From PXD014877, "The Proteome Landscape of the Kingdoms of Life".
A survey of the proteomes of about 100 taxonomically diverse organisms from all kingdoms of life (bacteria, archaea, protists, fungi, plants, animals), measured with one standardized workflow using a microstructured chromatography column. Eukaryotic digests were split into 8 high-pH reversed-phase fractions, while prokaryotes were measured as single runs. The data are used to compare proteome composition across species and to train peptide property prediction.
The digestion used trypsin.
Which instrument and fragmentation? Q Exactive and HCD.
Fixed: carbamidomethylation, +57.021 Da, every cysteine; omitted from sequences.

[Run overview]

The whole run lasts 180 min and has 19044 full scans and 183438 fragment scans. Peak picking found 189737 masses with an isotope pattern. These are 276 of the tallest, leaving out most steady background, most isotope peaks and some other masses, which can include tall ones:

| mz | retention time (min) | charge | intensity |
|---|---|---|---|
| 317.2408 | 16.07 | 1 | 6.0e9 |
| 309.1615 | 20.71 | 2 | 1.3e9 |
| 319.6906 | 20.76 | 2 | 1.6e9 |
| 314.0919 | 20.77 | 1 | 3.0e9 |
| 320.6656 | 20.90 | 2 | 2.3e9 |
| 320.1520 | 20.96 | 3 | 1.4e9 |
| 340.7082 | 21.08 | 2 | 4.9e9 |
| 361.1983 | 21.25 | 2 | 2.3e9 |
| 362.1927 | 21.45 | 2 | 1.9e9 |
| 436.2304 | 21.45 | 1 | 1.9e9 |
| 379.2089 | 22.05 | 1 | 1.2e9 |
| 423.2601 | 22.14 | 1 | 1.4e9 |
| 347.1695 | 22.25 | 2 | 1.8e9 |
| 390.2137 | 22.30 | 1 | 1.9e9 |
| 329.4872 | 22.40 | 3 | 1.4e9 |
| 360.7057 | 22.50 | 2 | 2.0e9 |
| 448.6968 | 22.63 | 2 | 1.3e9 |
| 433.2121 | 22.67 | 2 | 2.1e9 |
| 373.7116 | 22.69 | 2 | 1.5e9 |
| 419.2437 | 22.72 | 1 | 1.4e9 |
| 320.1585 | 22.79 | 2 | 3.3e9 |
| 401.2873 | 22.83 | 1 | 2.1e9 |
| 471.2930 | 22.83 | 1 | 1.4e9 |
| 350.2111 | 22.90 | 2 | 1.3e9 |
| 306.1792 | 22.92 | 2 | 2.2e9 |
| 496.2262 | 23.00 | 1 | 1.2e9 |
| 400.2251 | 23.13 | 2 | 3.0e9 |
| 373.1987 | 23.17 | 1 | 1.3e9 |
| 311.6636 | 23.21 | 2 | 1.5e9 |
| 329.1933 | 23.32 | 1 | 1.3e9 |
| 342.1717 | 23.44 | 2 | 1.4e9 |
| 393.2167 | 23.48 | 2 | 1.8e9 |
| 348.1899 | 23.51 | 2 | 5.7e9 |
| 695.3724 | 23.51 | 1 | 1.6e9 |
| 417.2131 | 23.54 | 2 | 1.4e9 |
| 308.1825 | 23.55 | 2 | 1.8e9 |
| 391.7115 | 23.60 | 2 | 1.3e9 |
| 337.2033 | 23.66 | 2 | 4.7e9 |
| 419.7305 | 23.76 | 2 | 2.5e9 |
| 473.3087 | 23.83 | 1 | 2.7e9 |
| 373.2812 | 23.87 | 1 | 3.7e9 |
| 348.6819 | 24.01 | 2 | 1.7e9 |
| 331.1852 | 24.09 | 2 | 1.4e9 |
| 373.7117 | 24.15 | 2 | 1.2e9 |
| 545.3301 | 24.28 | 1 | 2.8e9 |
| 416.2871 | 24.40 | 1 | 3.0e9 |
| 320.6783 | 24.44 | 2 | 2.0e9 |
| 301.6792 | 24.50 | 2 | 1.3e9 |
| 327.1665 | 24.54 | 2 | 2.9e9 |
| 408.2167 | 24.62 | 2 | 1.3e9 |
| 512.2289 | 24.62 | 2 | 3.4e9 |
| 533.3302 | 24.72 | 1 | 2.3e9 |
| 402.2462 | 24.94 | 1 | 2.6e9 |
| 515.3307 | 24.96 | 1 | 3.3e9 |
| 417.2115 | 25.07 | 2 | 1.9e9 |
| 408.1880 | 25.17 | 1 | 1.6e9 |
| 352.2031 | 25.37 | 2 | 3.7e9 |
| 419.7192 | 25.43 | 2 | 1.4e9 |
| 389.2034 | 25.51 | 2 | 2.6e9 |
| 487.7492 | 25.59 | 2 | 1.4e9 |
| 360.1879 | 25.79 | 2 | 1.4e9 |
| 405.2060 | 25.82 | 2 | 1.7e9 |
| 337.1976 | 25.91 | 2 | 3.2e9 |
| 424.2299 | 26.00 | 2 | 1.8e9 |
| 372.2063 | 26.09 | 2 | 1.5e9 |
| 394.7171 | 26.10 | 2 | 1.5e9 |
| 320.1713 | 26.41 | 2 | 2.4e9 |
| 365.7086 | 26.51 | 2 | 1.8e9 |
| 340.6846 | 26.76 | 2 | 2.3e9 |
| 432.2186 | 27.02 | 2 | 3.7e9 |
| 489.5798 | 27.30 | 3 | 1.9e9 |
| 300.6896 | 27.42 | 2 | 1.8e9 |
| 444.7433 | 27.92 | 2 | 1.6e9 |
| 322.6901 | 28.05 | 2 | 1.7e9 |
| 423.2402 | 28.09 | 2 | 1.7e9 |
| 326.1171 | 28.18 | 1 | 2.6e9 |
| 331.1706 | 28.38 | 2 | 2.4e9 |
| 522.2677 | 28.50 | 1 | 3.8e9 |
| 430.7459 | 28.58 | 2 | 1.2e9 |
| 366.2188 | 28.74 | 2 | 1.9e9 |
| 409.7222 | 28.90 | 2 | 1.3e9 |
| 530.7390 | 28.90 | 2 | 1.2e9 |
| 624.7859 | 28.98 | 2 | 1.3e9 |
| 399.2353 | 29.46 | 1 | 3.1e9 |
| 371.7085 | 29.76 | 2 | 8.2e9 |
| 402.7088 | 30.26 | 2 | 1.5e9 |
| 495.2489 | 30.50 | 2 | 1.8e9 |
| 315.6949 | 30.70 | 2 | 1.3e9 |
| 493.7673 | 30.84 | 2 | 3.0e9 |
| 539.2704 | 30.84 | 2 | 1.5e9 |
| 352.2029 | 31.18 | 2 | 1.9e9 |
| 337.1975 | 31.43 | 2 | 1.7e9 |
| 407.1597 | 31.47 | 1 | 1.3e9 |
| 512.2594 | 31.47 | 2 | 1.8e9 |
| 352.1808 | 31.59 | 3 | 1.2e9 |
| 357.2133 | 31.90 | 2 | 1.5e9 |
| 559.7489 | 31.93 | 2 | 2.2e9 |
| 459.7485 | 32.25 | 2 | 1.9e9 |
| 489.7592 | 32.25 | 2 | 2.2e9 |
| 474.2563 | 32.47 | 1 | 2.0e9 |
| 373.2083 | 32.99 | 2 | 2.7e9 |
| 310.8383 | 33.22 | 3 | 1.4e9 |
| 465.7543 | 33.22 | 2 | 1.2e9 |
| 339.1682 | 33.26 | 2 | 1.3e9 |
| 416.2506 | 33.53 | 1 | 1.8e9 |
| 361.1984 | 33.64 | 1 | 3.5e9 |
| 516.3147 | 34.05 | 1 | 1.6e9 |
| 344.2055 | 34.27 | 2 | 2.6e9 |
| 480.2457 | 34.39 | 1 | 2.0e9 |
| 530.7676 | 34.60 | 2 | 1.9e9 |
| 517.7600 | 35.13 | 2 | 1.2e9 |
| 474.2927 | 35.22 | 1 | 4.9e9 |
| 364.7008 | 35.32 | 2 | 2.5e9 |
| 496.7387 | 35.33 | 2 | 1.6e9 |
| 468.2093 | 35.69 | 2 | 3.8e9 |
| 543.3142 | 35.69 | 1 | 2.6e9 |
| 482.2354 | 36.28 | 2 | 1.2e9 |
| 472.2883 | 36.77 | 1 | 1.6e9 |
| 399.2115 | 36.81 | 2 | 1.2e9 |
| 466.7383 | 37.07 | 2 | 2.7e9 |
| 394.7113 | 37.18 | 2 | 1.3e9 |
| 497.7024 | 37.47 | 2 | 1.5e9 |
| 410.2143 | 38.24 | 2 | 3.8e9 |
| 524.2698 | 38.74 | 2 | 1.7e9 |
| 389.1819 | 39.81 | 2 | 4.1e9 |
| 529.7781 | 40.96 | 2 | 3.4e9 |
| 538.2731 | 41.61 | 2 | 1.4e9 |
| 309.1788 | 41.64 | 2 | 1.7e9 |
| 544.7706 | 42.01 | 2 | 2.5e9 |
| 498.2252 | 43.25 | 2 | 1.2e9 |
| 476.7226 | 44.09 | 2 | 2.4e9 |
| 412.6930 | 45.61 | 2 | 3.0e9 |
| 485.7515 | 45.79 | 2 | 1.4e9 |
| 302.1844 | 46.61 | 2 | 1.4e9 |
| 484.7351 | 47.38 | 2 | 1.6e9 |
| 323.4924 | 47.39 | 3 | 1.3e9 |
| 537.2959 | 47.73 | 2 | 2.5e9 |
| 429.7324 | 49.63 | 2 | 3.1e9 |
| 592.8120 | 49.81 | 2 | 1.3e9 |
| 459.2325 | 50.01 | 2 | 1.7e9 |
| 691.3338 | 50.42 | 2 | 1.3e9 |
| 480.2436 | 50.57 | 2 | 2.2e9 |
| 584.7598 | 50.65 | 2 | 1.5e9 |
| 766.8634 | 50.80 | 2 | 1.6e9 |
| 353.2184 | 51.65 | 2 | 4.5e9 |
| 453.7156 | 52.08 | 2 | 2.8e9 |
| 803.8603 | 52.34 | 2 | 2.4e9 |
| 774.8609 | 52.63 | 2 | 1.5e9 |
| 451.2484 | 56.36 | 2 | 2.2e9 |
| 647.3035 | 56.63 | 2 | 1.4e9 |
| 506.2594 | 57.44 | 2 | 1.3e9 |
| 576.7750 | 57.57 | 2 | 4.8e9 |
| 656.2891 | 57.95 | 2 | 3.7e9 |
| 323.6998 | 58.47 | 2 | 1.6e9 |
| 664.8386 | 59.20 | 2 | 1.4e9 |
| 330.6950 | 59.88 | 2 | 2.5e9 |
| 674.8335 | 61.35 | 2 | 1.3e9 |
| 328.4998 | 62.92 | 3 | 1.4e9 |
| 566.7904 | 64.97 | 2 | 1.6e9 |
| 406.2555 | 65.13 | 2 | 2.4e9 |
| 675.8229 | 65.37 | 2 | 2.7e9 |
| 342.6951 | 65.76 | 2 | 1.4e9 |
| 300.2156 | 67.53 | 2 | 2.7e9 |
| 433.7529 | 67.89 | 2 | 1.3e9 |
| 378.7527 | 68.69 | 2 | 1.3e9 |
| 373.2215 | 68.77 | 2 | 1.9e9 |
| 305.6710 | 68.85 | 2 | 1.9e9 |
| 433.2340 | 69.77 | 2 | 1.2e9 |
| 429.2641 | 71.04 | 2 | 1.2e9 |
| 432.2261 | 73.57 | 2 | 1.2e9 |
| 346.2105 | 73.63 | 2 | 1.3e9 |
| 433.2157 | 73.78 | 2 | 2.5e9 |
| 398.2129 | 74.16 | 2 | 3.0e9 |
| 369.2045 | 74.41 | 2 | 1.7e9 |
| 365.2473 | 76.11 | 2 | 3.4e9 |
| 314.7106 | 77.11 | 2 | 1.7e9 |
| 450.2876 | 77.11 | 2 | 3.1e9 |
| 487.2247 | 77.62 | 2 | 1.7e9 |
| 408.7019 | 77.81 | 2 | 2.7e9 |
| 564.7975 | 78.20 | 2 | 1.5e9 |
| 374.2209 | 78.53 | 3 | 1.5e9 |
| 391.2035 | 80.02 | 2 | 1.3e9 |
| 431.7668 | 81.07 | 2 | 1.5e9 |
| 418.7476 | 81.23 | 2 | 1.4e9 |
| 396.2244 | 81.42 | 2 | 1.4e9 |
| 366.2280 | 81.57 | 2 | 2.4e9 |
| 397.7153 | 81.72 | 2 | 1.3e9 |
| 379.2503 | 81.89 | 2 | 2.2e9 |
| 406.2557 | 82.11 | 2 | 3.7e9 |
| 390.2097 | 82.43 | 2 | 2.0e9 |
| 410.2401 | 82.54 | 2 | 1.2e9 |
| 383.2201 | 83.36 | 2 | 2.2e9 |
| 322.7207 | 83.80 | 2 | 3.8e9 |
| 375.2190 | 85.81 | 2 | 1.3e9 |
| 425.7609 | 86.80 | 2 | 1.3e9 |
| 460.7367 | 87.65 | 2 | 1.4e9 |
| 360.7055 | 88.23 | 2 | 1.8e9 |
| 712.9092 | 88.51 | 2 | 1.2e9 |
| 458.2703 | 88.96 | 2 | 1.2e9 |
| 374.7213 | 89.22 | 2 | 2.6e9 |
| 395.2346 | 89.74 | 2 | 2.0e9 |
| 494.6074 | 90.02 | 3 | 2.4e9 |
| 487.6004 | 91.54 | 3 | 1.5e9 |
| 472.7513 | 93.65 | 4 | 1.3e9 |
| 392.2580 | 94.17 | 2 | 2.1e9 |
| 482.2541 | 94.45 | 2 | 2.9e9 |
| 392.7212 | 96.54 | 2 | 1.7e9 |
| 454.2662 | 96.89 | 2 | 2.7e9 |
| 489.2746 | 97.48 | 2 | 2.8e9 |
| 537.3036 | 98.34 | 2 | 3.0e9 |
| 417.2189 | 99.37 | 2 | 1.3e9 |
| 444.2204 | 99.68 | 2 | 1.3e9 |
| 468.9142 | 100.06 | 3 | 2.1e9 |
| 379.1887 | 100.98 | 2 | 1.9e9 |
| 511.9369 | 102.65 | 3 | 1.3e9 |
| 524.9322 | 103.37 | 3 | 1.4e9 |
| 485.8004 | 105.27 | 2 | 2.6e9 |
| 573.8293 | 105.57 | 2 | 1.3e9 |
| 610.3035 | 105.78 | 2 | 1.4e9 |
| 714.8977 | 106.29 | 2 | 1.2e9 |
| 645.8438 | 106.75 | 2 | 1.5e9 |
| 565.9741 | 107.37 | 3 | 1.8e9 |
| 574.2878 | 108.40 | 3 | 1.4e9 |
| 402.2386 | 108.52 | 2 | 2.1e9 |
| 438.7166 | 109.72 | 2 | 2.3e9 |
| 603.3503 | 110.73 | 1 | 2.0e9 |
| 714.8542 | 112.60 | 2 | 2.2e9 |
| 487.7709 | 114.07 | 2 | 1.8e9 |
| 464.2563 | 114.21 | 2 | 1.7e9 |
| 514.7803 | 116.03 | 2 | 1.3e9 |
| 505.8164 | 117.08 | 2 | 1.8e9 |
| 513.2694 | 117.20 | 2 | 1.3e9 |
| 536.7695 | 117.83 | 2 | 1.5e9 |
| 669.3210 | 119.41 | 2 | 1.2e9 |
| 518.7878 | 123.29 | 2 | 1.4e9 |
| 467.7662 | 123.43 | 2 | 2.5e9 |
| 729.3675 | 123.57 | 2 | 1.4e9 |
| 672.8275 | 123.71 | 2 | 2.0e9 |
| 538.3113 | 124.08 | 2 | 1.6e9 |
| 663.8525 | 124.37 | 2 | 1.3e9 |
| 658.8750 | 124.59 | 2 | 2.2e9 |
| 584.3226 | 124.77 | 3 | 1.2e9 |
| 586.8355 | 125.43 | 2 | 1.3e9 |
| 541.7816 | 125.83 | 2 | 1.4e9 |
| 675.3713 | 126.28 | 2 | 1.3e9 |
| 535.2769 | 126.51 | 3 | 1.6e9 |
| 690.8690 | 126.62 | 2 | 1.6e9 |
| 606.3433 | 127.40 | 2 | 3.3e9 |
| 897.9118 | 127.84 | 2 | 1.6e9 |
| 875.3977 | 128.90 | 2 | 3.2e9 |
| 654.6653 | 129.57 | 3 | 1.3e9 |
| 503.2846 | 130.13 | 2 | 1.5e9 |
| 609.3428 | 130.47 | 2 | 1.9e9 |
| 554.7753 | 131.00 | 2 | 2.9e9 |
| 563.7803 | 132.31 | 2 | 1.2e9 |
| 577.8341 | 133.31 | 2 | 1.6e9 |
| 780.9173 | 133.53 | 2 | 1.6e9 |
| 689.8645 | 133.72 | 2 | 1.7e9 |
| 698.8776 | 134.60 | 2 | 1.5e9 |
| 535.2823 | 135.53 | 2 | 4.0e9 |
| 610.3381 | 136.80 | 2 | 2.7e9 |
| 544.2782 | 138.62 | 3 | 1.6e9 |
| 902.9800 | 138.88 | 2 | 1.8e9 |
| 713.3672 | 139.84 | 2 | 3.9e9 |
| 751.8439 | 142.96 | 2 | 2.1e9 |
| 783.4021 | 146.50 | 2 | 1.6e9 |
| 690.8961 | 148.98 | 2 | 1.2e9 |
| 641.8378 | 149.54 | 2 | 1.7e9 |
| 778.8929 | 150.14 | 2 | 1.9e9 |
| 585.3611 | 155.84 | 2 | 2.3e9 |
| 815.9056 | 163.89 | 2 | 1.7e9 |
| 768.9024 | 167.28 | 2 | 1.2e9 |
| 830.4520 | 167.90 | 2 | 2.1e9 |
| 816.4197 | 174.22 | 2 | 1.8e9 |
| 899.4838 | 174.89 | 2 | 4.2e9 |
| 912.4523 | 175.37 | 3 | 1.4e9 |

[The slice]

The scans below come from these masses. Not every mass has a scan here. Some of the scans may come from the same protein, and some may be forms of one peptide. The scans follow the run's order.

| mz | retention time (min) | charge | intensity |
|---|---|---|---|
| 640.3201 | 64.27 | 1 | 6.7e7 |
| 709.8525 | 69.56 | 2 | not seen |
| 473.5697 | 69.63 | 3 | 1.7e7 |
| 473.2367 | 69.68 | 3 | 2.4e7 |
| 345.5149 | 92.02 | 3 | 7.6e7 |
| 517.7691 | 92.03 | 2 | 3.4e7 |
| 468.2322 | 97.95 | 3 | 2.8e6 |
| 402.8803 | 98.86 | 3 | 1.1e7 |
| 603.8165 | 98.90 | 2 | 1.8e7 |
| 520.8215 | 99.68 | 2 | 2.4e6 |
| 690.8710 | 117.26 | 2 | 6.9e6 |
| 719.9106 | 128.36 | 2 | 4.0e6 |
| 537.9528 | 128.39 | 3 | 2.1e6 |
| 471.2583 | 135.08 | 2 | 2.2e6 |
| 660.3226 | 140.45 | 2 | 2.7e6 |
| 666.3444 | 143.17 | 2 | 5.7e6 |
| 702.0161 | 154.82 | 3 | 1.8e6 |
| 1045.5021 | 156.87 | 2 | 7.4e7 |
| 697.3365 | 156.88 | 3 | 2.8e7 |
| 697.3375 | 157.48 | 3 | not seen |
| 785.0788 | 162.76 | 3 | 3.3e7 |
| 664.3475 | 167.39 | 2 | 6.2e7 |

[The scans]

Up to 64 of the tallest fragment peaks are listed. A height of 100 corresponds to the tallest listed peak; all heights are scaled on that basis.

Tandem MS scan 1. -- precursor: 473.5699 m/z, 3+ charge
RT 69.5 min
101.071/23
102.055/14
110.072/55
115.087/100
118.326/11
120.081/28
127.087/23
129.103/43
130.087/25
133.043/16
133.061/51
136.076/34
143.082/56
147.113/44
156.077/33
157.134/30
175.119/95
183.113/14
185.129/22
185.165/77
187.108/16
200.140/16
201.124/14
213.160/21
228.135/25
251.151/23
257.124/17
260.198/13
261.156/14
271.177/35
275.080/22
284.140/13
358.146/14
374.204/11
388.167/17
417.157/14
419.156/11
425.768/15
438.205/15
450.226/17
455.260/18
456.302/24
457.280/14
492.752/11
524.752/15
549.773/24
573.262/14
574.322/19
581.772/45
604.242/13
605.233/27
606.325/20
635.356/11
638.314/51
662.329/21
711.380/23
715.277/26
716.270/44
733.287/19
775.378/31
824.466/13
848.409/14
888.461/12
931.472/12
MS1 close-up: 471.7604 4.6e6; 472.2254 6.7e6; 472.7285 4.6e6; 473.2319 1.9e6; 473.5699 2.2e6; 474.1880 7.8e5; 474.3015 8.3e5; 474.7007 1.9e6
ID: AALNCIHSLSGM(ox)K with an M+1 precursor
Certainty: 99%
Source protein: HEAT repeat-containing protein 1 (HEATR1, A0A8V0Y8Z0)
Assigned peaks: [(110.072, "immonium H"), (115.087, "a2+"), (129.103, "y1-H2O+"), (130.087, "y1-NH3+"), (133.043, "immonium C(cam)"), (143.082, "b2+"), (147.113, "y1+"), (374.204, "y4-CH4SO+"), (388.167, "int(LNC)"), (438.205, "y4+"), (492.752, "y9-CH4SO++"), (524.752, "y9++"), (549.773, "y10-CH4SO++"), (573.262, "y10-NH3++"), (574.322, "y6-CH4SO+"), (581.772, "y10++"), (638.314, "y6+"), (711.380, "y7-CH4SO+"), (775.378, "y7+"), (824.466, "y8-CH4SO+"), (888.461, "y8+")]

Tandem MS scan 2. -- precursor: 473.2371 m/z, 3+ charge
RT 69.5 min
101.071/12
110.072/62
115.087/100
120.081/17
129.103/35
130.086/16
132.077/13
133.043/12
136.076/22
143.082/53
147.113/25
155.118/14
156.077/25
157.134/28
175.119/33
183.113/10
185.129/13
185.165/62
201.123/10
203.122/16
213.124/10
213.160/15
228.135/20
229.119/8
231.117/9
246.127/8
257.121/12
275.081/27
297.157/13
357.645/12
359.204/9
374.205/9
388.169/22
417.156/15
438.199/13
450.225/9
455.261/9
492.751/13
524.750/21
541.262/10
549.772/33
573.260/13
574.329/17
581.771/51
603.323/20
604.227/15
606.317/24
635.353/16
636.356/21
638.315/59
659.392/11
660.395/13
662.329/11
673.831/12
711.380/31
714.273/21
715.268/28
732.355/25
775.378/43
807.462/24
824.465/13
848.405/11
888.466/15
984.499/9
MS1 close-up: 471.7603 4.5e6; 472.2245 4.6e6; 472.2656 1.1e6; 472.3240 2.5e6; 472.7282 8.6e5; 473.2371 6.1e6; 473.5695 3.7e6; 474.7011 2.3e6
ID: AALNCIHSLSGM(ox)K
Certainty: 99%
Source protein: HEAT repeat-containing protein 1 (HEATR1, A0A8V0Y8Z0)
Assigned peaks: [(110.072, "immonium H"), (115.087, "a2+"), (129.103, "y1-H2O+"), (130.086, "y1-NH3+"), (133.043, "immonium C(cam)"), (143.082, "b2+"), (147.113, "y1+"), (374.205, "y4-CH4SO+"), (438.199, "y4+"), (492.751, "y9-CH4SO++"), (524.750, "y9++"), (549.772, "y10-CH4SO++"), (573.260, "y10-NH3++"), (581.771, "y10++"), (638.315, "y6+"), (673.831, "y12++"), (711.380, "y7-CH4SO+"), (775.378, "y7+"), (824.465, "y8-CH4SO+"), (888.466, "y8+"), (984.499, "y9-CH4SO+")]

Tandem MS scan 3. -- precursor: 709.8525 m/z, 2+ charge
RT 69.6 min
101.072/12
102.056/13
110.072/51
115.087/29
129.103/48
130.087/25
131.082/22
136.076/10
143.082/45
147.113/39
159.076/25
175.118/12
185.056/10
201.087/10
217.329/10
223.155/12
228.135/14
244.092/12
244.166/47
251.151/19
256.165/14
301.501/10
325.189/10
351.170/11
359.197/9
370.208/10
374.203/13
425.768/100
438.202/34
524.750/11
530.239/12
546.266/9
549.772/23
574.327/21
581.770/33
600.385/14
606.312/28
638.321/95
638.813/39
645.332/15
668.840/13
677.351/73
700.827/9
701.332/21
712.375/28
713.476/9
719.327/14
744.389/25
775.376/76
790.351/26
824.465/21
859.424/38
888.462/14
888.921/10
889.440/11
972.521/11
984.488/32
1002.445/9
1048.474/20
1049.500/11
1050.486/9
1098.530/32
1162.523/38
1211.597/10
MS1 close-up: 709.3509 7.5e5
ID: AALNCIHSLSGM(ox)K with an M+1 precursor
Certainty: 99%
Source protein: HEAT repeat-containing protein 1 (HEATR1, A0A8V0Y8Z0)
Assigned peaks: [(110.072, "immonium H"), (115.087, "a2+"), (129.103, "y1-H2O+"), (130.087, "y1-NH3+"), (143.082, "b2+"), (147.113, "y1+"), (256.165, "b3+"), (351.170, "y3+"), (370.208, "b4+"), (374.203, "y4-CH4SO+"), (438.202, "y4+"), (524.750, "y9++"), (530.239, "b5+"), (549.772, "y10-CH4SO++"), (581.770, "y10++"), (638.321, "y6+"), (677.351, "prec-CH4SO++"), (775.376, "y7+"), (824.465, "y8-CH4SO+"), (888.462, "y8+"), (984.488, "y9-CH4SO+"), (1098.530, "y10-CH4SO+")]

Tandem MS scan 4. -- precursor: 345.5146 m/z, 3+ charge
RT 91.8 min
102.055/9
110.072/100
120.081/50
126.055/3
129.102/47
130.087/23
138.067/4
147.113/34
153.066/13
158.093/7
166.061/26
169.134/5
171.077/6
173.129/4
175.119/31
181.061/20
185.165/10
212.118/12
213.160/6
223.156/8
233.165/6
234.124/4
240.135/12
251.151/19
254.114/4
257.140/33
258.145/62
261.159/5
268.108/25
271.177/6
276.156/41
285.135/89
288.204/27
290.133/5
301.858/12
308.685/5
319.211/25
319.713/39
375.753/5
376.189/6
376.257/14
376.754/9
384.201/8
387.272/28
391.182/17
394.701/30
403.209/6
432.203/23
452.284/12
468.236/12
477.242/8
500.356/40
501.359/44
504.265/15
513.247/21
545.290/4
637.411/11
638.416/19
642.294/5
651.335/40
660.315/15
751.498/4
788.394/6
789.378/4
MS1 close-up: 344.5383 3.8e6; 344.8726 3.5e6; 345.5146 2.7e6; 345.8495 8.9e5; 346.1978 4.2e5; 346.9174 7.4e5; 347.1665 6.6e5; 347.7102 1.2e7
ID: VFHFLDEK
Certainty: 99%
Source protein: HEAT repeat-containing protein 1 (HEATR1, A0A8V0Y8Z0)
Assigned peaks: [(102.055, "immonium E"), (110.072, "immonium H"), (120.081, "immonium F"), (129.102, "y1-H2O+"), (130.087, "y1-NH3+"), (147.113, "y1+"), (258.145, "y2-H2O+"), (276.156, "y2+"), (376.189, "int(FLD)"), (384.201, "b3+"), (391.182, "y3+"), (394.701, "y6++"), (432.203, "int(FHF)"), (468.236, "y7++"), (504.265, "y4+"), (513.247, "int(HFLD)"), (545.290, "int(FHFL)"), (651.335, "y5+"), (788.394, "y6+")]

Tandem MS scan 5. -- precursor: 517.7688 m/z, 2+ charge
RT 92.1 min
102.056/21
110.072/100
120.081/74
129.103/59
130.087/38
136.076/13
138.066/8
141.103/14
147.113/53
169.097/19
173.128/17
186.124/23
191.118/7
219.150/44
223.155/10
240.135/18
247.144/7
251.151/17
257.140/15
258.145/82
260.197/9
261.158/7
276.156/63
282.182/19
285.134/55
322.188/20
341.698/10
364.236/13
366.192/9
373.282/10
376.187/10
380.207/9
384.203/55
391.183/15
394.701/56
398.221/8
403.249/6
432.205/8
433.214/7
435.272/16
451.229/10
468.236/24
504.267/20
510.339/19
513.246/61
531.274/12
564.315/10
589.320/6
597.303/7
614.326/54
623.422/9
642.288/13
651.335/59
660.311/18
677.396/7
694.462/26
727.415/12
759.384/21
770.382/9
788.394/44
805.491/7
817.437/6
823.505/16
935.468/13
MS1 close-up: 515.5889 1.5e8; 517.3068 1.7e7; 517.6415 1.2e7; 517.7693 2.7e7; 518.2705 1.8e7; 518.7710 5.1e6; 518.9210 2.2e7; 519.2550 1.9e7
The same neutral mass as scan 4, in a different charge state and at about the same time. The peaks in common include that scan's y1+, y2+, y3+, y4+, y5+, y6+, y6++ and y7++.
ID: VFHFLDEK
Certainty: 99%
Source protein: HEAT repeat-containing protein 1 (HEATR1, A0A8V0Y8Z0)
Assigned peaks: [(102.056, "immonium E"), (110.072, "immonium H"), (120.081, "immonium F"), (129.103, "y1-H2O+"), (130.087, "y1-NH3+"), (147.113, "y1+"), (219.150, "a2+"), (247.144, "b2+"), (257.140, "int(FH-CO)"), (258.145, "y2-H2O+"), (261.158, "int(FL)"), (276.156, "y2+"), (285.134, "int(FH)"), (366.192, "b3-H2O+"), (376.187, "int(FLD)"), (384.203, "b3+"), (391.183, "y3+"), (394.701, "y6++"), (398.221, "int(HFL)"), (432.205, "int(FHF)"), (468.236, "y7++"), (504.267, "y4+"), (513.246, "int(HFLD)"), (531.274, "b4+"), (651.335, "y5+"), (759.384, "b6+"), (770.382, "y6-H2O+"), (788.394, "y6+"), (935.468, "y7+")]

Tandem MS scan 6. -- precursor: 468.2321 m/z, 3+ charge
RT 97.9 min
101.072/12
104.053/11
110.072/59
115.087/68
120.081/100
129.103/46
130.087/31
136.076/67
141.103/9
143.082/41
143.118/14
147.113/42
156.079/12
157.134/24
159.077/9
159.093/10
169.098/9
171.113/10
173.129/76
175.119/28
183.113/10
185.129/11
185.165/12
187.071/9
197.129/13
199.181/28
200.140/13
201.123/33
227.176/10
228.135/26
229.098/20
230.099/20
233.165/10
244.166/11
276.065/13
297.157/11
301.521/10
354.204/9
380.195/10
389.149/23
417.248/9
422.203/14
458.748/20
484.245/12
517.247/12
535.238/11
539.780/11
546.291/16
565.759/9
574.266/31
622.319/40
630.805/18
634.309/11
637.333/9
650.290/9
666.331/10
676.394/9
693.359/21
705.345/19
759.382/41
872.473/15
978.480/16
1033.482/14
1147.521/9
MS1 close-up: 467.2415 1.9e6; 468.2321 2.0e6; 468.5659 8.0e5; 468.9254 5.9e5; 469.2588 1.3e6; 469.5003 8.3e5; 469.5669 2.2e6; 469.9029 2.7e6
Against scan 2, this peptide measures about 15.02 Da lighter. The peaks in common include that scan's b2+ and y1+. Shifted by that mass, divided by the ion's charge: scan 2's y10++ to 574.266, y12++ to 666.331.
ID: AALN(deam)CIHSLSGMK
Certainty: 70%
Also possible: another sequence or form 30%
Source protein: HEAT repeat-containing protein 1 (HEATR1, A0A8V0Y8Z0), if the peptide is right
Assigned peaks: [(104.053, "immonium M"), (110.072, "immonium H"), (115.087, "a2+"), (129.103, "y1-H2O+"), (130.087, "y1-NH3+"), (143.082, "b2+"), (147.113, "y1+"), (380.195, "y7++"), (389.149, "int(LN(deam)C)"), (422.203, "y4+"), (565.759, "y10-NH3++"), (574.266, "y10++"), (622.319, "y6+"), (630.805, "y11++"), (666.331, "y12++"), (759.382, "y7+"), (872.473, "y8+"), (1147.521, "y10+")]

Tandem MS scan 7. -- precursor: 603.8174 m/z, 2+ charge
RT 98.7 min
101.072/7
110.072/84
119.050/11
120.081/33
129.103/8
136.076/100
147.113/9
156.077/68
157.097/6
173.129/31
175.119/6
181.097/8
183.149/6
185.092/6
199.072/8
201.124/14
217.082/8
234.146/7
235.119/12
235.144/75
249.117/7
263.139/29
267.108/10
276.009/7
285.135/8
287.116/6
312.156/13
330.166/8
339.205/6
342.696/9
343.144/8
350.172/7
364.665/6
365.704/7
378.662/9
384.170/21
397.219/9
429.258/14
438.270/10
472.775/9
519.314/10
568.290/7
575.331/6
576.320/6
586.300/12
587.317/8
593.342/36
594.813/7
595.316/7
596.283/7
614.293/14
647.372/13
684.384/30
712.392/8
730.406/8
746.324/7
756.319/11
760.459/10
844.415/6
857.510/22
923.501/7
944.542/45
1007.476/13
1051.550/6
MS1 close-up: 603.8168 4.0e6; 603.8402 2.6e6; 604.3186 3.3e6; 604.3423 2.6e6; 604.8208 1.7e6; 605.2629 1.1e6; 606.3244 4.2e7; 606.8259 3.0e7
ID: ESLFHPVLQH
Certainty: 99%
Source protein: HEAT repeat-containing protein 1 (HEATR1, A0A8V0Y8Z0)
Assigned peaks: [(101.072, "immonium Q"), (110.072, "immonium H"), (120.081, "immonium F"), (156.077, "y1+"), (199.072, "b2-H2O+"), (217.082, "b2+"), (267.108, "y2-NH3+"), (312.156, "b3-H2O+"), (330.166, "b3+"), (365.704, "y6++"), (397.219, "y3+"), (438.270, "int(PVLQ)"), (576.320, "y5-NH3+"), (586.300, "a5+"), (593.342, "y5+"), (594.813, "prec-H2O++"), (595.316, "prec-H2O++ isotope"), (596.283, "b5-H2O+"), (614.293, "b5+"), (730.406, "y6+"), (923.501, "b8+"), (1051.550, "b9+")]

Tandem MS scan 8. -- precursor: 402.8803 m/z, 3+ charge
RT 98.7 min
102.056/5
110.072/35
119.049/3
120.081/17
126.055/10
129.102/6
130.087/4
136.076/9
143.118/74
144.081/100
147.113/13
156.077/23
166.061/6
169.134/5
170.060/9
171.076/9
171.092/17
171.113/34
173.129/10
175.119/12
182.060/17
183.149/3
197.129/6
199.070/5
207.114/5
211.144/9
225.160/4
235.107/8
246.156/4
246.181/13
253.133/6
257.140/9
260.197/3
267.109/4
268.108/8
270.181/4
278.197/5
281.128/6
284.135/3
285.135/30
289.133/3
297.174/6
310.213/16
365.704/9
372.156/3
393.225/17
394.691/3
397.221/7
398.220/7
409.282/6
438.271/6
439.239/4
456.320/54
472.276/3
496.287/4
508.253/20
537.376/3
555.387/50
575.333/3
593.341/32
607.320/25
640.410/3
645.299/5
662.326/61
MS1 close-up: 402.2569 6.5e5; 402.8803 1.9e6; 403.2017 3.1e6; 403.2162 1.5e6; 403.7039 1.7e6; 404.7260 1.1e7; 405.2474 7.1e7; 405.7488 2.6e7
Same neutral mass as scan 7, in a different charge state and at about the same time. The peaks in common include that scan's y1+, y3+, y5+ and y6++.
ID: ESLFHPVLQH
Certainty: 98%
Source protein: HEAT repeat-containing protein 1 (HEATR1, A0A8V0Y8Z0)
Assigned peaks: [(102.056, "a1+"), (110.072, "immonium H"), (120.081, "immonium F"), (156.077, "y1+"), (199.070, "b2-H2O+"), (267.109, "y2-NH3+"), (284.135, "y2+"), (297.174, "y5++"), (365.704, "y6++"), (397.221, "y3+"), (439.239, "y7++"), (496.287, "y4+"), (593.341, "y5+")]

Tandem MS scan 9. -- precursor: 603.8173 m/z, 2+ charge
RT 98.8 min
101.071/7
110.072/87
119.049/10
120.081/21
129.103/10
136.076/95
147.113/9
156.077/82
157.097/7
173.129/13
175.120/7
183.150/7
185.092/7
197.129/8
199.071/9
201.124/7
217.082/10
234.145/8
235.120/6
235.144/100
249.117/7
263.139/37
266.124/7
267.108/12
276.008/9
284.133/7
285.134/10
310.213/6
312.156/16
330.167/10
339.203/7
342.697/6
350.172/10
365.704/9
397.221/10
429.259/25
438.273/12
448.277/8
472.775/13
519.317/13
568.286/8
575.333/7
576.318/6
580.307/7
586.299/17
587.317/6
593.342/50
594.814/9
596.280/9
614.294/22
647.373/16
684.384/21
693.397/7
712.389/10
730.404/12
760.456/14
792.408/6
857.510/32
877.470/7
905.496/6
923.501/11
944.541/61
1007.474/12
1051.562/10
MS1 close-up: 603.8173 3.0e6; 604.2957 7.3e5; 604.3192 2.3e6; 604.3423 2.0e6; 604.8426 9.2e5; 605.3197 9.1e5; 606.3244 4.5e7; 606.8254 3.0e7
The same precursor as scan 7 and at about the same time. Shared peaks include that scan's b5+, b8+, b9+, y1+, y3+, y5+, y6+ and y6++.
ID: ESLFHPVLQH
Certainty: 99%
Source protein: HEAT repeat-containing protein 1 (HEATR1, A0A8V0Y8Z0)
Assigned peaks: [(101.071, "immonium Q"), (110.072, "immonium H"), (120.081, "immonium F"), (156.077, "y1+"), (199.071, "b2-H2O+"), (217.082, "b2+"), (266.124, "y2-H2O+"), (267.108, "y2-NH3+"), (284.133, "y2+"), (310.213, "int(PVL)"), (312.156, "b3-H2O+"), (330.167, "b3+"), (365.704, "y6++"), (397.221, "y3+"), (438.273, "int(PVLQ)"), (576.318, "y5-NH3+"), (586.299, "a5+"), (593.342, "y5+"), (594.814, "prec-H2O++"), (596.280, "b5-H2O+"), (614.294, "b5+"), (730.404, "y6+"), (792.408, "b7-H2O+"), (877.470, "y7+"), (905.496, "b8-H2O+"), (923.501, "b8+"), (1051.562, "b9+")]

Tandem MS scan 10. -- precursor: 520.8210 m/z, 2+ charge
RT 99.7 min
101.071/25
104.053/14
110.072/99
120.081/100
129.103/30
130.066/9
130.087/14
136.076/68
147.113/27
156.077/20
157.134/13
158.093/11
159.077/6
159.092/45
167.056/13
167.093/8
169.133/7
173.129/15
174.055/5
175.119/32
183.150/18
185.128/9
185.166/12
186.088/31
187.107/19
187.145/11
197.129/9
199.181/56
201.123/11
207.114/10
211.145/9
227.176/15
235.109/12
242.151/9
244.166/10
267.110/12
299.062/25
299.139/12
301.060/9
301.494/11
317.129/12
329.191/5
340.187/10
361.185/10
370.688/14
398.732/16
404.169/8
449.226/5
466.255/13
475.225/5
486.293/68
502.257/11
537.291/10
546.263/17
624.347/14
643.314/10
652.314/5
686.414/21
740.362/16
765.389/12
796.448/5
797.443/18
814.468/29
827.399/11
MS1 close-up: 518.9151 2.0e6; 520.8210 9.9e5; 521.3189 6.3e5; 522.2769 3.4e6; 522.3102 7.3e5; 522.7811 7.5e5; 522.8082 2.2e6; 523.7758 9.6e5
ID: ILQSIPLEK
Certainty: 98%
Source protein: HEAT repeat-containing protein 1 (HEATR1, A0A8V0Y8Z0)
Assigned peaks: [(101.071, "immonium Q"), (129.103, "y1-H2O+"), (130.087, "y1-NH3+"), (147.113, "y1+"), (199.181, "a2+"), (227.176, "b2+"), (340.187, "int(PLE)"), (398.732, "y7-H2O++"), (486.293, "y4+"), (686.414, "y6+"), (797.443, "y7-NH3+"), (814.468, "y7+")]

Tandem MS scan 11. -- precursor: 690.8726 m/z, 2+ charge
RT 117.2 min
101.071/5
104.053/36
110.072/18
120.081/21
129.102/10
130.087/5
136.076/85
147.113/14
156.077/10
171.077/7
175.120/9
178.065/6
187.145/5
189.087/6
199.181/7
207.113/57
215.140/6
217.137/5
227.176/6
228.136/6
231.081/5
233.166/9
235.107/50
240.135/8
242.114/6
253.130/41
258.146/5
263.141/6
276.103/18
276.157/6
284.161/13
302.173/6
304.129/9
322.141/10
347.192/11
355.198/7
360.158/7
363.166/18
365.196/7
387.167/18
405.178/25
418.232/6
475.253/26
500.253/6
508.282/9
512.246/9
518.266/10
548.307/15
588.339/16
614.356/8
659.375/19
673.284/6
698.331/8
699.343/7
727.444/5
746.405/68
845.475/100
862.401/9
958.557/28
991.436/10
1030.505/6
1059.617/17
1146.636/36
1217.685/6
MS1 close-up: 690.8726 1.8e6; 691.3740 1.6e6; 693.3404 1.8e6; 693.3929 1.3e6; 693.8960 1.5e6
ID: YASTIVSALGAAEK
Certainty: 99%
Source protein: HEAT repeat-containing protein 1 (HEATR1, A0A8V0Y8Z0)
Assigned peaks: [(129.102, "y1-H2O+"), (130.087, "y1-NH3+"), (136.076, "immonium Y"), (147.113, "y1+"), (171.077, "int(ST-H2O)"), (187.145, "int(TI-CO)"), (189.087, "int(ST)"), (207.113, "a2+"), (215.140, "int(TI)"), (235.107, "b2+"), (258.146, "y2-H2O+"), (276.157, "y2+"), (284.161, "int(STI-H2O)"), (302.173, "int(STI)"), (304.129, "b3-H2O+"), (322.141, "b3+"), (347.192, "y3+"), (365.196, "y8-NH3++"), (405.178, "b4-H2O+"), (418.232, "y4+"), (475.253, "y5+"), (518.266, "b5-H2O+"), (588.339, "y6+"), (659.375, "y7+"), (746.405, "y8+"), (845.475, "y9+"), (958.557, "y10+"), (1059.617, "y11+"), (1146.636, "y12+"), (1217.685, "y13+")]

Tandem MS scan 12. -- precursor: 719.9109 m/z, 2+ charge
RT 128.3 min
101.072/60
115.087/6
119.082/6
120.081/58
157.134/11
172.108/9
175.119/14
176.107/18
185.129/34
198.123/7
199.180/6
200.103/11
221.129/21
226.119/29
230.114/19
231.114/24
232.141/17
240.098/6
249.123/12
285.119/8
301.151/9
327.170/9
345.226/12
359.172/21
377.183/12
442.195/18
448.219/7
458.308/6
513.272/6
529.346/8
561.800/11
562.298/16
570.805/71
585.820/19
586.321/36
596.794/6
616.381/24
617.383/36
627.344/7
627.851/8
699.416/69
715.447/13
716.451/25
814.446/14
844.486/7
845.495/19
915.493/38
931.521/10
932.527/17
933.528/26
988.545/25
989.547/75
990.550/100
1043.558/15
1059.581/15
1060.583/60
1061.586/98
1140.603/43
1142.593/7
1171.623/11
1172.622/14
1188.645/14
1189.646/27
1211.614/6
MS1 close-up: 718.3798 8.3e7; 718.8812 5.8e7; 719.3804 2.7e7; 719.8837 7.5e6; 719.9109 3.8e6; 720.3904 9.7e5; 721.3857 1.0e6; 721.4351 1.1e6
ID: LALPQTDPSLLNR with an M+1 precursor
Certainty: 99%
Source protein: HEAT repeat-containing protein 1 (HEATR1, A0A8V0Y8Z0)
Assigned peaks: [(101.072, "immonium Q"), (157.134, "a2+"), (175.119, "y1+"), (185.129, "b2+"), (442.195, "int(PQTD)"), (513.272, "y9-H2O++"), (561.800, "y10-H2O++"), (562.298, "y10-H2O++ isotope"), (570.805, "y10++"), (627.344, "y11++"), (627.851, "y11++ isotope"), (699.416, "y6+"), (814.446, "y7+"), (915.493, "y8+"), (1043.558, "y9+"), (1140.603, "y10+")]

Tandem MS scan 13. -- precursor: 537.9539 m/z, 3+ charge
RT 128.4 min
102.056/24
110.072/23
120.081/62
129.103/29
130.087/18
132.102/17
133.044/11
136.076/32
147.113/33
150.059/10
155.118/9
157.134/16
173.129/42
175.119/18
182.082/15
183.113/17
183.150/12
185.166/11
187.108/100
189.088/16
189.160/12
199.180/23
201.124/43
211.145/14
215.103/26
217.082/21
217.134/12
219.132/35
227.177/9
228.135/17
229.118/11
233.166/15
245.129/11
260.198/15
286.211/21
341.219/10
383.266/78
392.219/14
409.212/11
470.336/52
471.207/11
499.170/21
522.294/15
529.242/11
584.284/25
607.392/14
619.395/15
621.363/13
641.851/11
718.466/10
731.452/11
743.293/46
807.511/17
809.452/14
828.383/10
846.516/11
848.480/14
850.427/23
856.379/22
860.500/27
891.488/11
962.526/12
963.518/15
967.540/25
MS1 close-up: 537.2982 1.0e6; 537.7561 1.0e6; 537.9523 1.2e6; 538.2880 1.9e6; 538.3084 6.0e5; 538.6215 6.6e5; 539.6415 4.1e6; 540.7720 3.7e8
ID: LSESDLCSLHPLLK
Certainty: 99%
Source protein: HEAT repeat-containing protein 1 (HEATR1, A0A8V0Y8Z0)
Assigned peaks: [(102.056, "immonium E"), (110.072, "immonium H"), (129.103, "y1-H2O+"), (130.087, "y1-NH3+"), (133.044, "immonium C(cam)"), (147.113, "y1+"), (173.129, "a2+"), (183.113, "b2-H2O+"), (201.124, "b2+"), (260.198, "y2+"), (470.336, "y4+"), (607.392, "y5+"), (641.851, "y11++"), (807.511, "y7+"), (967.540, "y8+")]

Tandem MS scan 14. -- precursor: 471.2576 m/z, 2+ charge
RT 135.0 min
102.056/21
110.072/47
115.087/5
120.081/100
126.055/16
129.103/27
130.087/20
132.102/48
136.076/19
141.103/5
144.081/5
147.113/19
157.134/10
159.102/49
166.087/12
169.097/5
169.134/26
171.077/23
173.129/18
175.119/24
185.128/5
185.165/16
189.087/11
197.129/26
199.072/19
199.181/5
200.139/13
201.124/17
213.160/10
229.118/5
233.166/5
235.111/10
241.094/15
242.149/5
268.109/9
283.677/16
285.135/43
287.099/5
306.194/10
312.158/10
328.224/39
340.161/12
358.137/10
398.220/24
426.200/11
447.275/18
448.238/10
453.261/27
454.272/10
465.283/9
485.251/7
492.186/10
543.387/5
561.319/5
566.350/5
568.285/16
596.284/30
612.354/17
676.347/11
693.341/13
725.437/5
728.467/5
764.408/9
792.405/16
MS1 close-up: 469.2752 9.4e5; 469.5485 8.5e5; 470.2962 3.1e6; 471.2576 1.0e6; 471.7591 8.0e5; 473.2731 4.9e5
Relative to scan 9, this peptide measures about 265.12 Da lighter. Moved by the same mass: scan 9's y3+ to 132.102 (y1+ here), y5+ to 328.224 (y3+ here), y6+ to 465.283 (y4+ here), y7+ to 612.354 (y5+ here).
ID: ESLFHPVL
Certainty: 99%
Source protein: HEAT repeat-containing protein 1 (HEATR1, A0A8V0Y8Z0)
Assigned peaks: [(102.056, "a1+"), (110.072, "immonium H"), (120.081, "immonium F"), (132.102, "y1+"), (189.087, "a2+"), (199.072, "b2-H2O+"), (213.160, "y2-H2O+"), (312.158, "b3-H2O+"), (328.224, "y3+"), (398.220, "int(LFH)"), (447.275, "y4-H2O+"), (465.283, "y4+"), (485.251, "int(SLFH)"), (596.284, "b5-H2O+"), (612.354, "y5+"), (693.341, "b6-H2O+"), (725.437, "y6+"), (792.405, "b7-H2O+")]

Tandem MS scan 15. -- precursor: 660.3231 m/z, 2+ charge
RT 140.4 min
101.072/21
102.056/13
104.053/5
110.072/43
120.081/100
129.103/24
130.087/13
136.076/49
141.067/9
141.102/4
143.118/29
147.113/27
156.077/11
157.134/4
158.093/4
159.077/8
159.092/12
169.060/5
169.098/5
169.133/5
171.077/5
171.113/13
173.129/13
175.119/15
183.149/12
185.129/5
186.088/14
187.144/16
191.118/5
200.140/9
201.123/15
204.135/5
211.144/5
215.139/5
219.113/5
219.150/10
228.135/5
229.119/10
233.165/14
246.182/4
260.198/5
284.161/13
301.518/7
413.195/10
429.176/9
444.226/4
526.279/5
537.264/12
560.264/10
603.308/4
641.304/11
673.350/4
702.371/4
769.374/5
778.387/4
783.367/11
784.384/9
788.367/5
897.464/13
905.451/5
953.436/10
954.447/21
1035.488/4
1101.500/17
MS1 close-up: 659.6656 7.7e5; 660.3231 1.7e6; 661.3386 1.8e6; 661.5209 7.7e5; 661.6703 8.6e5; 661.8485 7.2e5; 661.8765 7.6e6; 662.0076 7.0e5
ID: ANQDIFHQFIS
Certainty: 75%
Also possible: another sequence or form 25%
Source protein: HEAT repeat-containing protein 1 (HEATR1, A0A8V0Y8Z0), if the peptide is right
Assigned peaks: [(101.072, "immonium Q"), (110.072, "immonium H"), (120.081, "immonium F"), (158.093, "a2+"), (169.060, "b2-NH3+"), (186.088, "b2+"), (201.123, "y2-H2O+"), (413.195, "int(FHQ)"), (429.176, "b4+"), (526.279, "int(IFHQ)"), (560.264, "int(FHQF)"), (778.387, "y6+"), (954.447, "b8+"), (1101.500, "b9+")]

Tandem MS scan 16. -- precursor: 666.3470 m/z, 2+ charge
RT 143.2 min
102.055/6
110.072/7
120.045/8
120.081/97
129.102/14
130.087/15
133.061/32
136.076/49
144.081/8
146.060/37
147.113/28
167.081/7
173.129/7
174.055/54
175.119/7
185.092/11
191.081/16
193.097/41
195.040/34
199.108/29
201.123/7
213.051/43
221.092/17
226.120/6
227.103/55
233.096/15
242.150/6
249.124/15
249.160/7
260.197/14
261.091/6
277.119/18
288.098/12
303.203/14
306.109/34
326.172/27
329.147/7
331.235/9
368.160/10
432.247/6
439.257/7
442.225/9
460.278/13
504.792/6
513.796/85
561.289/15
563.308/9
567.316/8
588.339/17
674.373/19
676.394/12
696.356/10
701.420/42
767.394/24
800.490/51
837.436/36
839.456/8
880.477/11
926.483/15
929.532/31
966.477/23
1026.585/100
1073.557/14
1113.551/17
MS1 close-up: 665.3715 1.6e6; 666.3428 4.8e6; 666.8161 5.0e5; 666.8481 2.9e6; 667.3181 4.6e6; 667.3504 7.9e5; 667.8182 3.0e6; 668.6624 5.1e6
ID: DW(kyn)PEVLQEAIK
Certainty: 85%
Also possible: another sequence or form 15%
Source protein: HEAT repeat-containing protein 1 (HEATR1, A0A8V0Y8Z0)
Assigned peaks: [(102.055, "immonium E"), (129.102, "y1-H2O+"), (130.087, "y1-NH3+"), (147.113, "y1+"), (260.197, "y2+"), (288.098, "b2-H2O+"), (306.109, "b2+"), (326.172, "int(PEV)"), (329.147, "int(QEA)"), (331.235, "y3+"), (439.257, "int(PEVL)"), (460.278, "y4+"), (504.792, "y9-H2O++"), (513.796, "y9++"), (567.316, "int(PEVLQ)"), (588.339, "y5+"), (696.356, "int(PEVLQE)"), (701.420, "y6+"), (800.490, "y7+"), (929.532, "y8+"), (1026.585, "y9+")]

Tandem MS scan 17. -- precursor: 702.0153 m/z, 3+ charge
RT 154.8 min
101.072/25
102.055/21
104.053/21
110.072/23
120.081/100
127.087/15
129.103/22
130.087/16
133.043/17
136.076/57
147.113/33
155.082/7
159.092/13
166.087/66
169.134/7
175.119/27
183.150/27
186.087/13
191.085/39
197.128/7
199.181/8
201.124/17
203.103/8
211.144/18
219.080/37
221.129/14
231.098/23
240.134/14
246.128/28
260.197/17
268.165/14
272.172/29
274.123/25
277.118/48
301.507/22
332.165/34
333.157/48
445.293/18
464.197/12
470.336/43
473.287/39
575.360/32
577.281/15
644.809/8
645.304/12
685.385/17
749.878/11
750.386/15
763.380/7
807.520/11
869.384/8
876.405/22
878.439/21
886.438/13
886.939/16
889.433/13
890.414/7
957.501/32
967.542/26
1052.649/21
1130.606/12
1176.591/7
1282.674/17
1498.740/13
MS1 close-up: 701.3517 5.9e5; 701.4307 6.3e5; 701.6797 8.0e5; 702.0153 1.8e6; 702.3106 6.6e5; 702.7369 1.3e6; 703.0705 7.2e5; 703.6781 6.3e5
ID: M(ox)AICLSESDLCSLHPLLK with an M+1 precursor
Certainty: 99%
Source protein: HEAT repeat-containing protein 1 (HEATR1, A0A8V0Y8Z0)
Assigned peaks: [(102.055, "immonium E"), (104.053, "immonium M"), (110.072, "immonium H"), (129.103, "y1-H2O+"), (130.087, "y1-NH3+"), (133.043, "immonium C(cam)"), (147.113, "y1+"), (155.082, "b2-CH4SO+"), (191.085, "a2+"), (219.080, "b2+"), (260.197, "y2+"), (268.165, "b3-CH4SO+"), (332.165, "b3+"), (470.336, "y4+"), (749.878, "y13++"), (750.386, "y13++ isotope"), (807.520, "y7+"), (886.438, "y15++"), (886.939, "y15++ isotope"), (967.542, "y8+"), (1282.674, "y11+"), (1498.740, "y13+")]

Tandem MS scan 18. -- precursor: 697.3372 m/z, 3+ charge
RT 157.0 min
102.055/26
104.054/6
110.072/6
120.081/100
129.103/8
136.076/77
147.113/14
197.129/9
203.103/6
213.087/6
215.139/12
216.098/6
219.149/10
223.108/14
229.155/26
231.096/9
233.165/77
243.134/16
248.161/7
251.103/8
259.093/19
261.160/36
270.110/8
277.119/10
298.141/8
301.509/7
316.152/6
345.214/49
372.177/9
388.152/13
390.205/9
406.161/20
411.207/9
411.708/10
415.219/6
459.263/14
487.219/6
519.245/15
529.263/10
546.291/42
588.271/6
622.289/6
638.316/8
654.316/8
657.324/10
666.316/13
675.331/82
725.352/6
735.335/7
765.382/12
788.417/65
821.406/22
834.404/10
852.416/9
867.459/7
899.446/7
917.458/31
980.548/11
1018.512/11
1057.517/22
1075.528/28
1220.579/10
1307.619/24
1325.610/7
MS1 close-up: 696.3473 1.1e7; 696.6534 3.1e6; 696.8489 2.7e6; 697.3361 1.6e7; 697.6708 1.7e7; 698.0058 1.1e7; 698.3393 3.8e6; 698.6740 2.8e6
ID: FLEEFVSYGTEIESNPTK
Certainty: 99%
Source protein: HEAT repeat-containing protein 1 (HEATR1, A0A8V0Y8Z0)
Assigned peaks: [(102.055, "immonium E"), (120.081, "immonium F"), (129.103, "y1-H2O+"), (136.076, "immonium Y"), (147.113, "y1+"), (203.103, "int(TE-CO)"), (213.087, "int(TE-H2O)"), (215.139, "int(LE-CO)"), (223.108, "int(SY-CO)"), (231.096, "int(TE)"), (233.165, "a2+"), (243.134, "int(LE)"), (248.161, "y2+"), (251.103, "int(SY)"), (259.093, "int(EE)"), (261.160, "b2+"), (277.119, "int(EF)"), (345.214, "y3+"), (372.177, "int(LEE)"), (388.152, "int(EEF-H2O)"), (390.205, "b3+"), (406.161, "int(EEF)"), (519.245, "b4+"), (529.263, "y5-NH3+"), (546.291, "y5+"), (638.316, "a5+"), (654.316, "y12-H2O++"), (657.324, "y6-H2O+"), (666.316, "b5+"), (675.331, "y6+"), (765.382, "b6+"), (788.417, "y7+"), (834.404, "b7-H2O+"), (852.416, "b7+"), (899.446, "y8-H2O+"), (917.458, "y8+"), (1018.512, "y9+"), (1057.517, "y10-H2O+"), (1075.528, "y10+"), (1220.579, "y11-H2O+"), (1307.619, "y12-H2O+")]

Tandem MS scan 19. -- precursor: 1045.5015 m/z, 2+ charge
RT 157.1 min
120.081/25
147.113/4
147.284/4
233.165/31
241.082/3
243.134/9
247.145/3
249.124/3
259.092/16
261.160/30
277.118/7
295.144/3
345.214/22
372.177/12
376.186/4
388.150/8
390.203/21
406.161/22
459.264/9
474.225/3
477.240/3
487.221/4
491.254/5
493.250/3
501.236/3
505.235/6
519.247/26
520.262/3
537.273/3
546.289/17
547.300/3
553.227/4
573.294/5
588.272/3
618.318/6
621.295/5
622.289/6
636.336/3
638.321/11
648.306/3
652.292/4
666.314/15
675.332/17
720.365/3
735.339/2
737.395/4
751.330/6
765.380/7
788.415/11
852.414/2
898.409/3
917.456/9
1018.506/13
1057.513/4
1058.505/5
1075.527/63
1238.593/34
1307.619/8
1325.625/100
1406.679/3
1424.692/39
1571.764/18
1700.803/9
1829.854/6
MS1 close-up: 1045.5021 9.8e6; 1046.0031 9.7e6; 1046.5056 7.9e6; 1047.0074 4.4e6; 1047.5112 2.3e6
Same neutral mass as scan 18, in a different charge state and at about the same time. The peaks in common include that scan's y1+, y3+, y5+, y6+, y7+, y8+, y9+ and y10+.
ID: FLEEFVSYGTEIESNPTK
Certainty: 99%
Source protein: HEAT repeat-containing protein 1 (HEATR1, A0A8V0Y8Z0)
Assigned peaks: [(120.081, "immonium F"), (147.113, "y1+"), (233.165, "a2+"), (241.082, "int(EE-H2O)"), (243.134, "int(LE)"), (247.145, "int(FV)"), (249.124, "int(EF-CO)"), (259.092, "int(EE)"), (261.160, "b2+"), (277.118, "int(EF)"), (345.214, "y3+"), (372.177, "int(LEE)"), (376.186, "int(EFV)"), (388.150, "int(EEF-H2O)"), (390.203, "b3+"), (406.161, "int(EEF)"), (491.254, "a4+"), (501.236, "b4-H2O+"), (519.247, "b4+"), (546.289, "y5+"), (638.321, "a5+"), (648.306, "b5-H2O+"), (666.314, "b5+"), (675.332, "y6+"), (765.380, "b6+"), (788.415, "y7+"), (852.414, "b7+"), (917.456, "y8+"), (1018.506, "y9+"), (1057.513, "y10-H2O+"), (1058.505, "y10-NH3+"), (1075.527, "y10+"), (1238.593, "y11+"), (1307.619, "y12-H2O+"), (1325.625, "y12+"), (1406.679, "y13-H2O+"), (1424.692, "y13+"), (1571.764, "y14+"), (1700.803, "y15+"), (1829.854, "y16+")]

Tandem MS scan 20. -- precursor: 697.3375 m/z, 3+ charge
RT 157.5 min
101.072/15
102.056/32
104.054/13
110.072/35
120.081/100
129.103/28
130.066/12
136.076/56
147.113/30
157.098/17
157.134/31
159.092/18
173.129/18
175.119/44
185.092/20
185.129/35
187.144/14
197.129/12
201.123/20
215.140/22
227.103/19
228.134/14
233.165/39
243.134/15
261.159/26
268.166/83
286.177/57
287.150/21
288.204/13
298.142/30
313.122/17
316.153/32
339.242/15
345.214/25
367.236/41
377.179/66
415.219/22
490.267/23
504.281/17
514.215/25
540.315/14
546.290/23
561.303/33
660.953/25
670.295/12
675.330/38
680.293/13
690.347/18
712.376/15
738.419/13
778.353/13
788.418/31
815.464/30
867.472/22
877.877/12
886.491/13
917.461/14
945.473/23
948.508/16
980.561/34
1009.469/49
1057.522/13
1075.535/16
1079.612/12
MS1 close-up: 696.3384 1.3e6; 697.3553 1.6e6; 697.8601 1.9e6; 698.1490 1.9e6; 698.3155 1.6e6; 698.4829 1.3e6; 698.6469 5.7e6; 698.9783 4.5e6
Same precursor as scan 18. The peaks in common include scan 18's b2+, y1+, y3+, y5+, y6+, y7+, y8+ and y10+.
ID: FLEEFVSYGTEIESNPTK
Certainty: 90%
Source protein: HEAT repeat-containing protein 1 (HEATR1, A0A8V0Y8Z0)
Assigned peaks: [(102.056, "immonium E"), (120.081, "immonium F"), (129.103, "y1-H2O+"), (136.076, "immonium Y"), (147.113, "y1+"), (233.165, "a2+"), (261.159, "b2+"), (345.214, "y3+"), (546.290, "y5+"), (675.330, "y6+"), (788.418, "y7+"), (917.461, "y8+"), (1057.522, "y10-H2O+"), (1075.535, "y10+")]

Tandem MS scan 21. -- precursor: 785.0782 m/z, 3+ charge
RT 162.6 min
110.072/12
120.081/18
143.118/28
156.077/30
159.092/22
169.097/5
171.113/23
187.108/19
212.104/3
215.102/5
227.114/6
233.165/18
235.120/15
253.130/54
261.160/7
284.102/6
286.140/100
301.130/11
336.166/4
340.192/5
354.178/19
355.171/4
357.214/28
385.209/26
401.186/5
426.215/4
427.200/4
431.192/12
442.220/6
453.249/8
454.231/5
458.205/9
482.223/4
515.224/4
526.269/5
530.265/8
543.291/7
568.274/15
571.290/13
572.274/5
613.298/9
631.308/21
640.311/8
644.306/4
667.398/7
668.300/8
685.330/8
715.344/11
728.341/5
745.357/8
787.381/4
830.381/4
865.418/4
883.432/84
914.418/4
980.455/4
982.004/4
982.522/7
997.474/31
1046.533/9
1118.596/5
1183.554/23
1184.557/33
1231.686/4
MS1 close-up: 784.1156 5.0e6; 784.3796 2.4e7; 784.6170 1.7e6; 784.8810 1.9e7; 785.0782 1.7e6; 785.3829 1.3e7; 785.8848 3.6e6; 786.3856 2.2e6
ID: FLEDSDTSLLLSLNHPQPAVR with an M+1 precursor
Certainty: 45%
Also possible: another sequence or form 55%
Source protein: HEAT repeat-containing protein 1 (HEATR1, A0A8V0Y8Z0), if the peptide is right
Assigned peaks: [(110.072, "immonium H"), (120.081, "immonium F"), (233.165, "a2+"), (261.160, "b2+"), (667.398, "y6+"), (883.432, "b16-NH3++"), (982.004, "y18++"), (1046.533, "y19++"), (1118.596, "y10+"), (1231.686, "y11+")]

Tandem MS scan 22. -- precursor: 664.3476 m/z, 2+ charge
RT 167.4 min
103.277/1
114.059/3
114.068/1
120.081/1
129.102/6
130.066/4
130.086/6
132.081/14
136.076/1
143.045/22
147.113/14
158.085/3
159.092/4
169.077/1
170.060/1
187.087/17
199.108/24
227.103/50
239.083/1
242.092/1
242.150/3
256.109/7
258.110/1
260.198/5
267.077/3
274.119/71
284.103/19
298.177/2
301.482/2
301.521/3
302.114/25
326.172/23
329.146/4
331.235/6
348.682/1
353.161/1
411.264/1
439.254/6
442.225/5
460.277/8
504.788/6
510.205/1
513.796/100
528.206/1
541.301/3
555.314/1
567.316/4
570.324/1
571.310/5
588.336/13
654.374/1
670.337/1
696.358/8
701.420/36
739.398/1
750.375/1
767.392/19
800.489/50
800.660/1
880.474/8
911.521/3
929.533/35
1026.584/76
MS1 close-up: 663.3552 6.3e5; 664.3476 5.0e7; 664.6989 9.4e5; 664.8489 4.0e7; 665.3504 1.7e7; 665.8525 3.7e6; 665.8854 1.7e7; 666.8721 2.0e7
Relative to scan 16, this peptide measures about 4.00 Da lighter. Shared peaks include that scan's y3+, y4+, y5+, y6+, y7+, y8+, y9+ and y9++. Moved by the same mass: scan 16's b2+ to 302.114.
ID: DWPEVLQEAIK
Certainty: 99%
Source protein: HEAT repeat-containing protein 1 (HEATR1, A0A8V0Y8Z0)
Assigned peaks: [(129.102, "y1-H2O+"), (130.086, "y1-NH3+"), (147.113, "y1+"), (159.092, "immonium W"), (199.108, "int(PE-CO)"), (227.103, "int(PE)"), (242.150, "int(LQ)"), (258.110, "int(QE)"), (260.198, "y2+"), (274.119, "a2+"), (284.103, "b2-H2O+"), (302.114, "b2+"), (326.172, "int(PEV)"), (329.146, "int(QEA)"), (331.235, "y3+"), (439.254, "int(PEVL)"), (460.277, "y4+"), (504.788, "y9-H2O++"), (513.796, "y9++"), (528.206, "b4+"), (567.316, "int(PEVLQ)"), (570.324, "y5-H2O+"), (571.310, "y5-NH3+"), (588.336, "y5+"), (696.358, "int(PEVLQE)"), (701.420, "y6+"), (800.489, "y7+"), (911.521, "y8-H2O+"), (929.533, "y8+"), (1026.584, "y9+")]

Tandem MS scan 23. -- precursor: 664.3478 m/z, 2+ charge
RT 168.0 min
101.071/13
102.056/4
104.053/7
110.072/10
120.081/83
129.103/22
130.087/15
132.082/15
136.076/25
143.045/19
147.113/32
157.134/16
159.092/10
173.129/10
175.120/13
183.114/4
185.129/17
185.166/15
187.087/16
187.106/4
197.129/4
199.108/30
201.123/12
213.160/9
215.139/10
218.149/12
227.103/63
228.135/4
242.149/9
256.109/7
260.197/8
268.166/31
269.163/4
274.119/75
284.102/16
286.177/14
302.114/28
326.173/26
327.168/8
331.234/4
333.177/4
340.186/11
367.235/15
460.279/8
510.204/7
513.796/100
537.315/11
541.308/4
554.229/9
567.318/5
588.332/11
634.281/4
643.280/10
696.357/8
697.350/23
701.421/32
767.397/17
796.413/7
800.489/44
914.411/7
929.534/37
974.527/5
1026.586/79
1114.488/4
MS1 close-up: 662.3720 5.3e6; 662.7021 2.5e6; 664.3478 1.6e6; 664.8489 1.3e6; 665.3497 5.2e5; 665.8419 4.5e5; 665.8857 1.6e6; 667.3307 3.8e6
Same precursor as scan 22. The peaks in common include scan 22's y3+, y4+, y5+, y6+, y7+, y8+, y9+ and y9++.
ID: DWPEVLQEAIK
Certainty: 99%
Source protein: HEAT repeat-containing protein 1 (HEATR1, A0A8V0Y8Z0)
Assigned peaks: [(101.071, "immonium Q"), (102.056, "immonium E"), (129.103, "y1-H2O+"), (130.087, "y1-NH3+"), (147.113, "y1+"), (157.134, "int(AI-CO)"), (159.092, "immonium W"), (185.129, "int(AI)"), (185.166, "int(VL-CO)"), (199.108, "int(PE-CO)"), (213.160, "int(VL)"), (227.103, "int(PE)"), (242.149, "int(LQ)"), (260.197, "y2+"), (274.119, "a2+"), (284.102, "b2-H2O+"), (302.114, "b2+"), (326.173, "int(PEV)"), (331.234, "y3+"), (460.279, "y4+"), (510.204, "b4-H2O+"), (513.796, "y9++"), (567.318, "int(PEVLQ)"), (588.332, "y5+"), (696.357, "int(PEVLQE)"), (701.421, "y6+"), (800.489, "y7+"), (929.534, "y8+"), (1026.586, "y9+")]

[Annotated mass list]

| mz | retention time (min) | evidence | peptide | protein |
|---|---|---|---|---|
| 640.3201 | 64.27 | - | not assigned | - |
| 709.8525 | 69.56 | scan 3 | AALNCIHSLSGM(ox)K with an M+1 precursor | HEATR1 |
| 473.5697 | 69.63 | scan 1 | AALNCIHSLSGM(ox)K with an M+1 precursor | HEATR1 |
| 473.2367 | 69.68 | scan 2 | AALNCIHSLSGM(ox)K | HEATR1 |
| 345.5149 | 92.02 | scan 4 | VFHFLDEK | HEATR1 |
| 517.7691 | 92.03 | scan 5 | VFHFLDEK | HEATR1 |
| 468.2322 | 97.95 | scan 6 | AALN(deam)CIHSLSGMK (uncertain) | HEATR1, if the peptide is right |
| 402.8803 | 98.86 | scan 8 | ESLFHPVLQH | HEATR1 |
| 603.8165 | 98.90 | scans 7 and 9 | ESLFHPVLQH | HEATR1 |
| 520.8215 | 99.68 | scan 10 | ILQSIPLEK | HEATR1 |
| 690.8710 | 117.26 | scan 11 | YASTIVSALGAAEK | HEATR1 |
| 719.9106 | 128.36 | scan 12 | LALPQTDPSLLNR with an M+1 precursor | HEATR1 |
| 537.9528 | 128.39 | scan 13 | LSESDLCSLHPLLK | HEATR1 |
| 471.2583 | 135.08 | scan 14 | ESLFHPVL | HEATR1 |
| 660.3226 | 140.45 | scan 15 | ANQDIFHQFIS (uncertain) | HEATR1, if the peptide is right |
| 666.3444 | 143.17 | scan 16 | DW(kyn)PEVLQEAIK | HEATR1 |
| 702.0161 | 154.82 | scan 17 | M(ox)AICLSESDLCSLHPLLK with an M+1 precursor | HEATR1 |
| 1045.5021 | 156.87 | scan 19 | FLEEFVSYGTEIESNPTK | HEATR1 |
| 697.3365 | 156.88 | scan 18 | FLEEFVSYGTEIESNPTK | HEATR1 |
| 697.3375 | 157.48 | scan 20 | FLEEFVSYGTEIESNPTK | HEATR1 |
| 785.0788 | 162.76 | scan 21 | FLEDSDTSLLLSLNHPQPAVR with an M+1 precursor (only a guess) | HEATR1, if the peptide is right |
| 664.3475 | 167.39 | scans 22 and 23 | DWPEVLQEAIK | HEATR1 |

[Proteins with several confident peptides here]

- Scans 1, 2, 3, 4, 5, 7, 8, 9, 10, 11, 12, 13, 14, 16, 17, 18, 19, 20, 22 and 23: 11 peptides of HEAT repeat-containing protein 1 (HEATR1, A0A8V0Y8Z0). These scans cover residues 85-97, 294-307, 458-466, 476-493, 700-728, 810-817 and 1022-1044 of its 2234 residues. Scans 6, 15 and 21 may belong here too.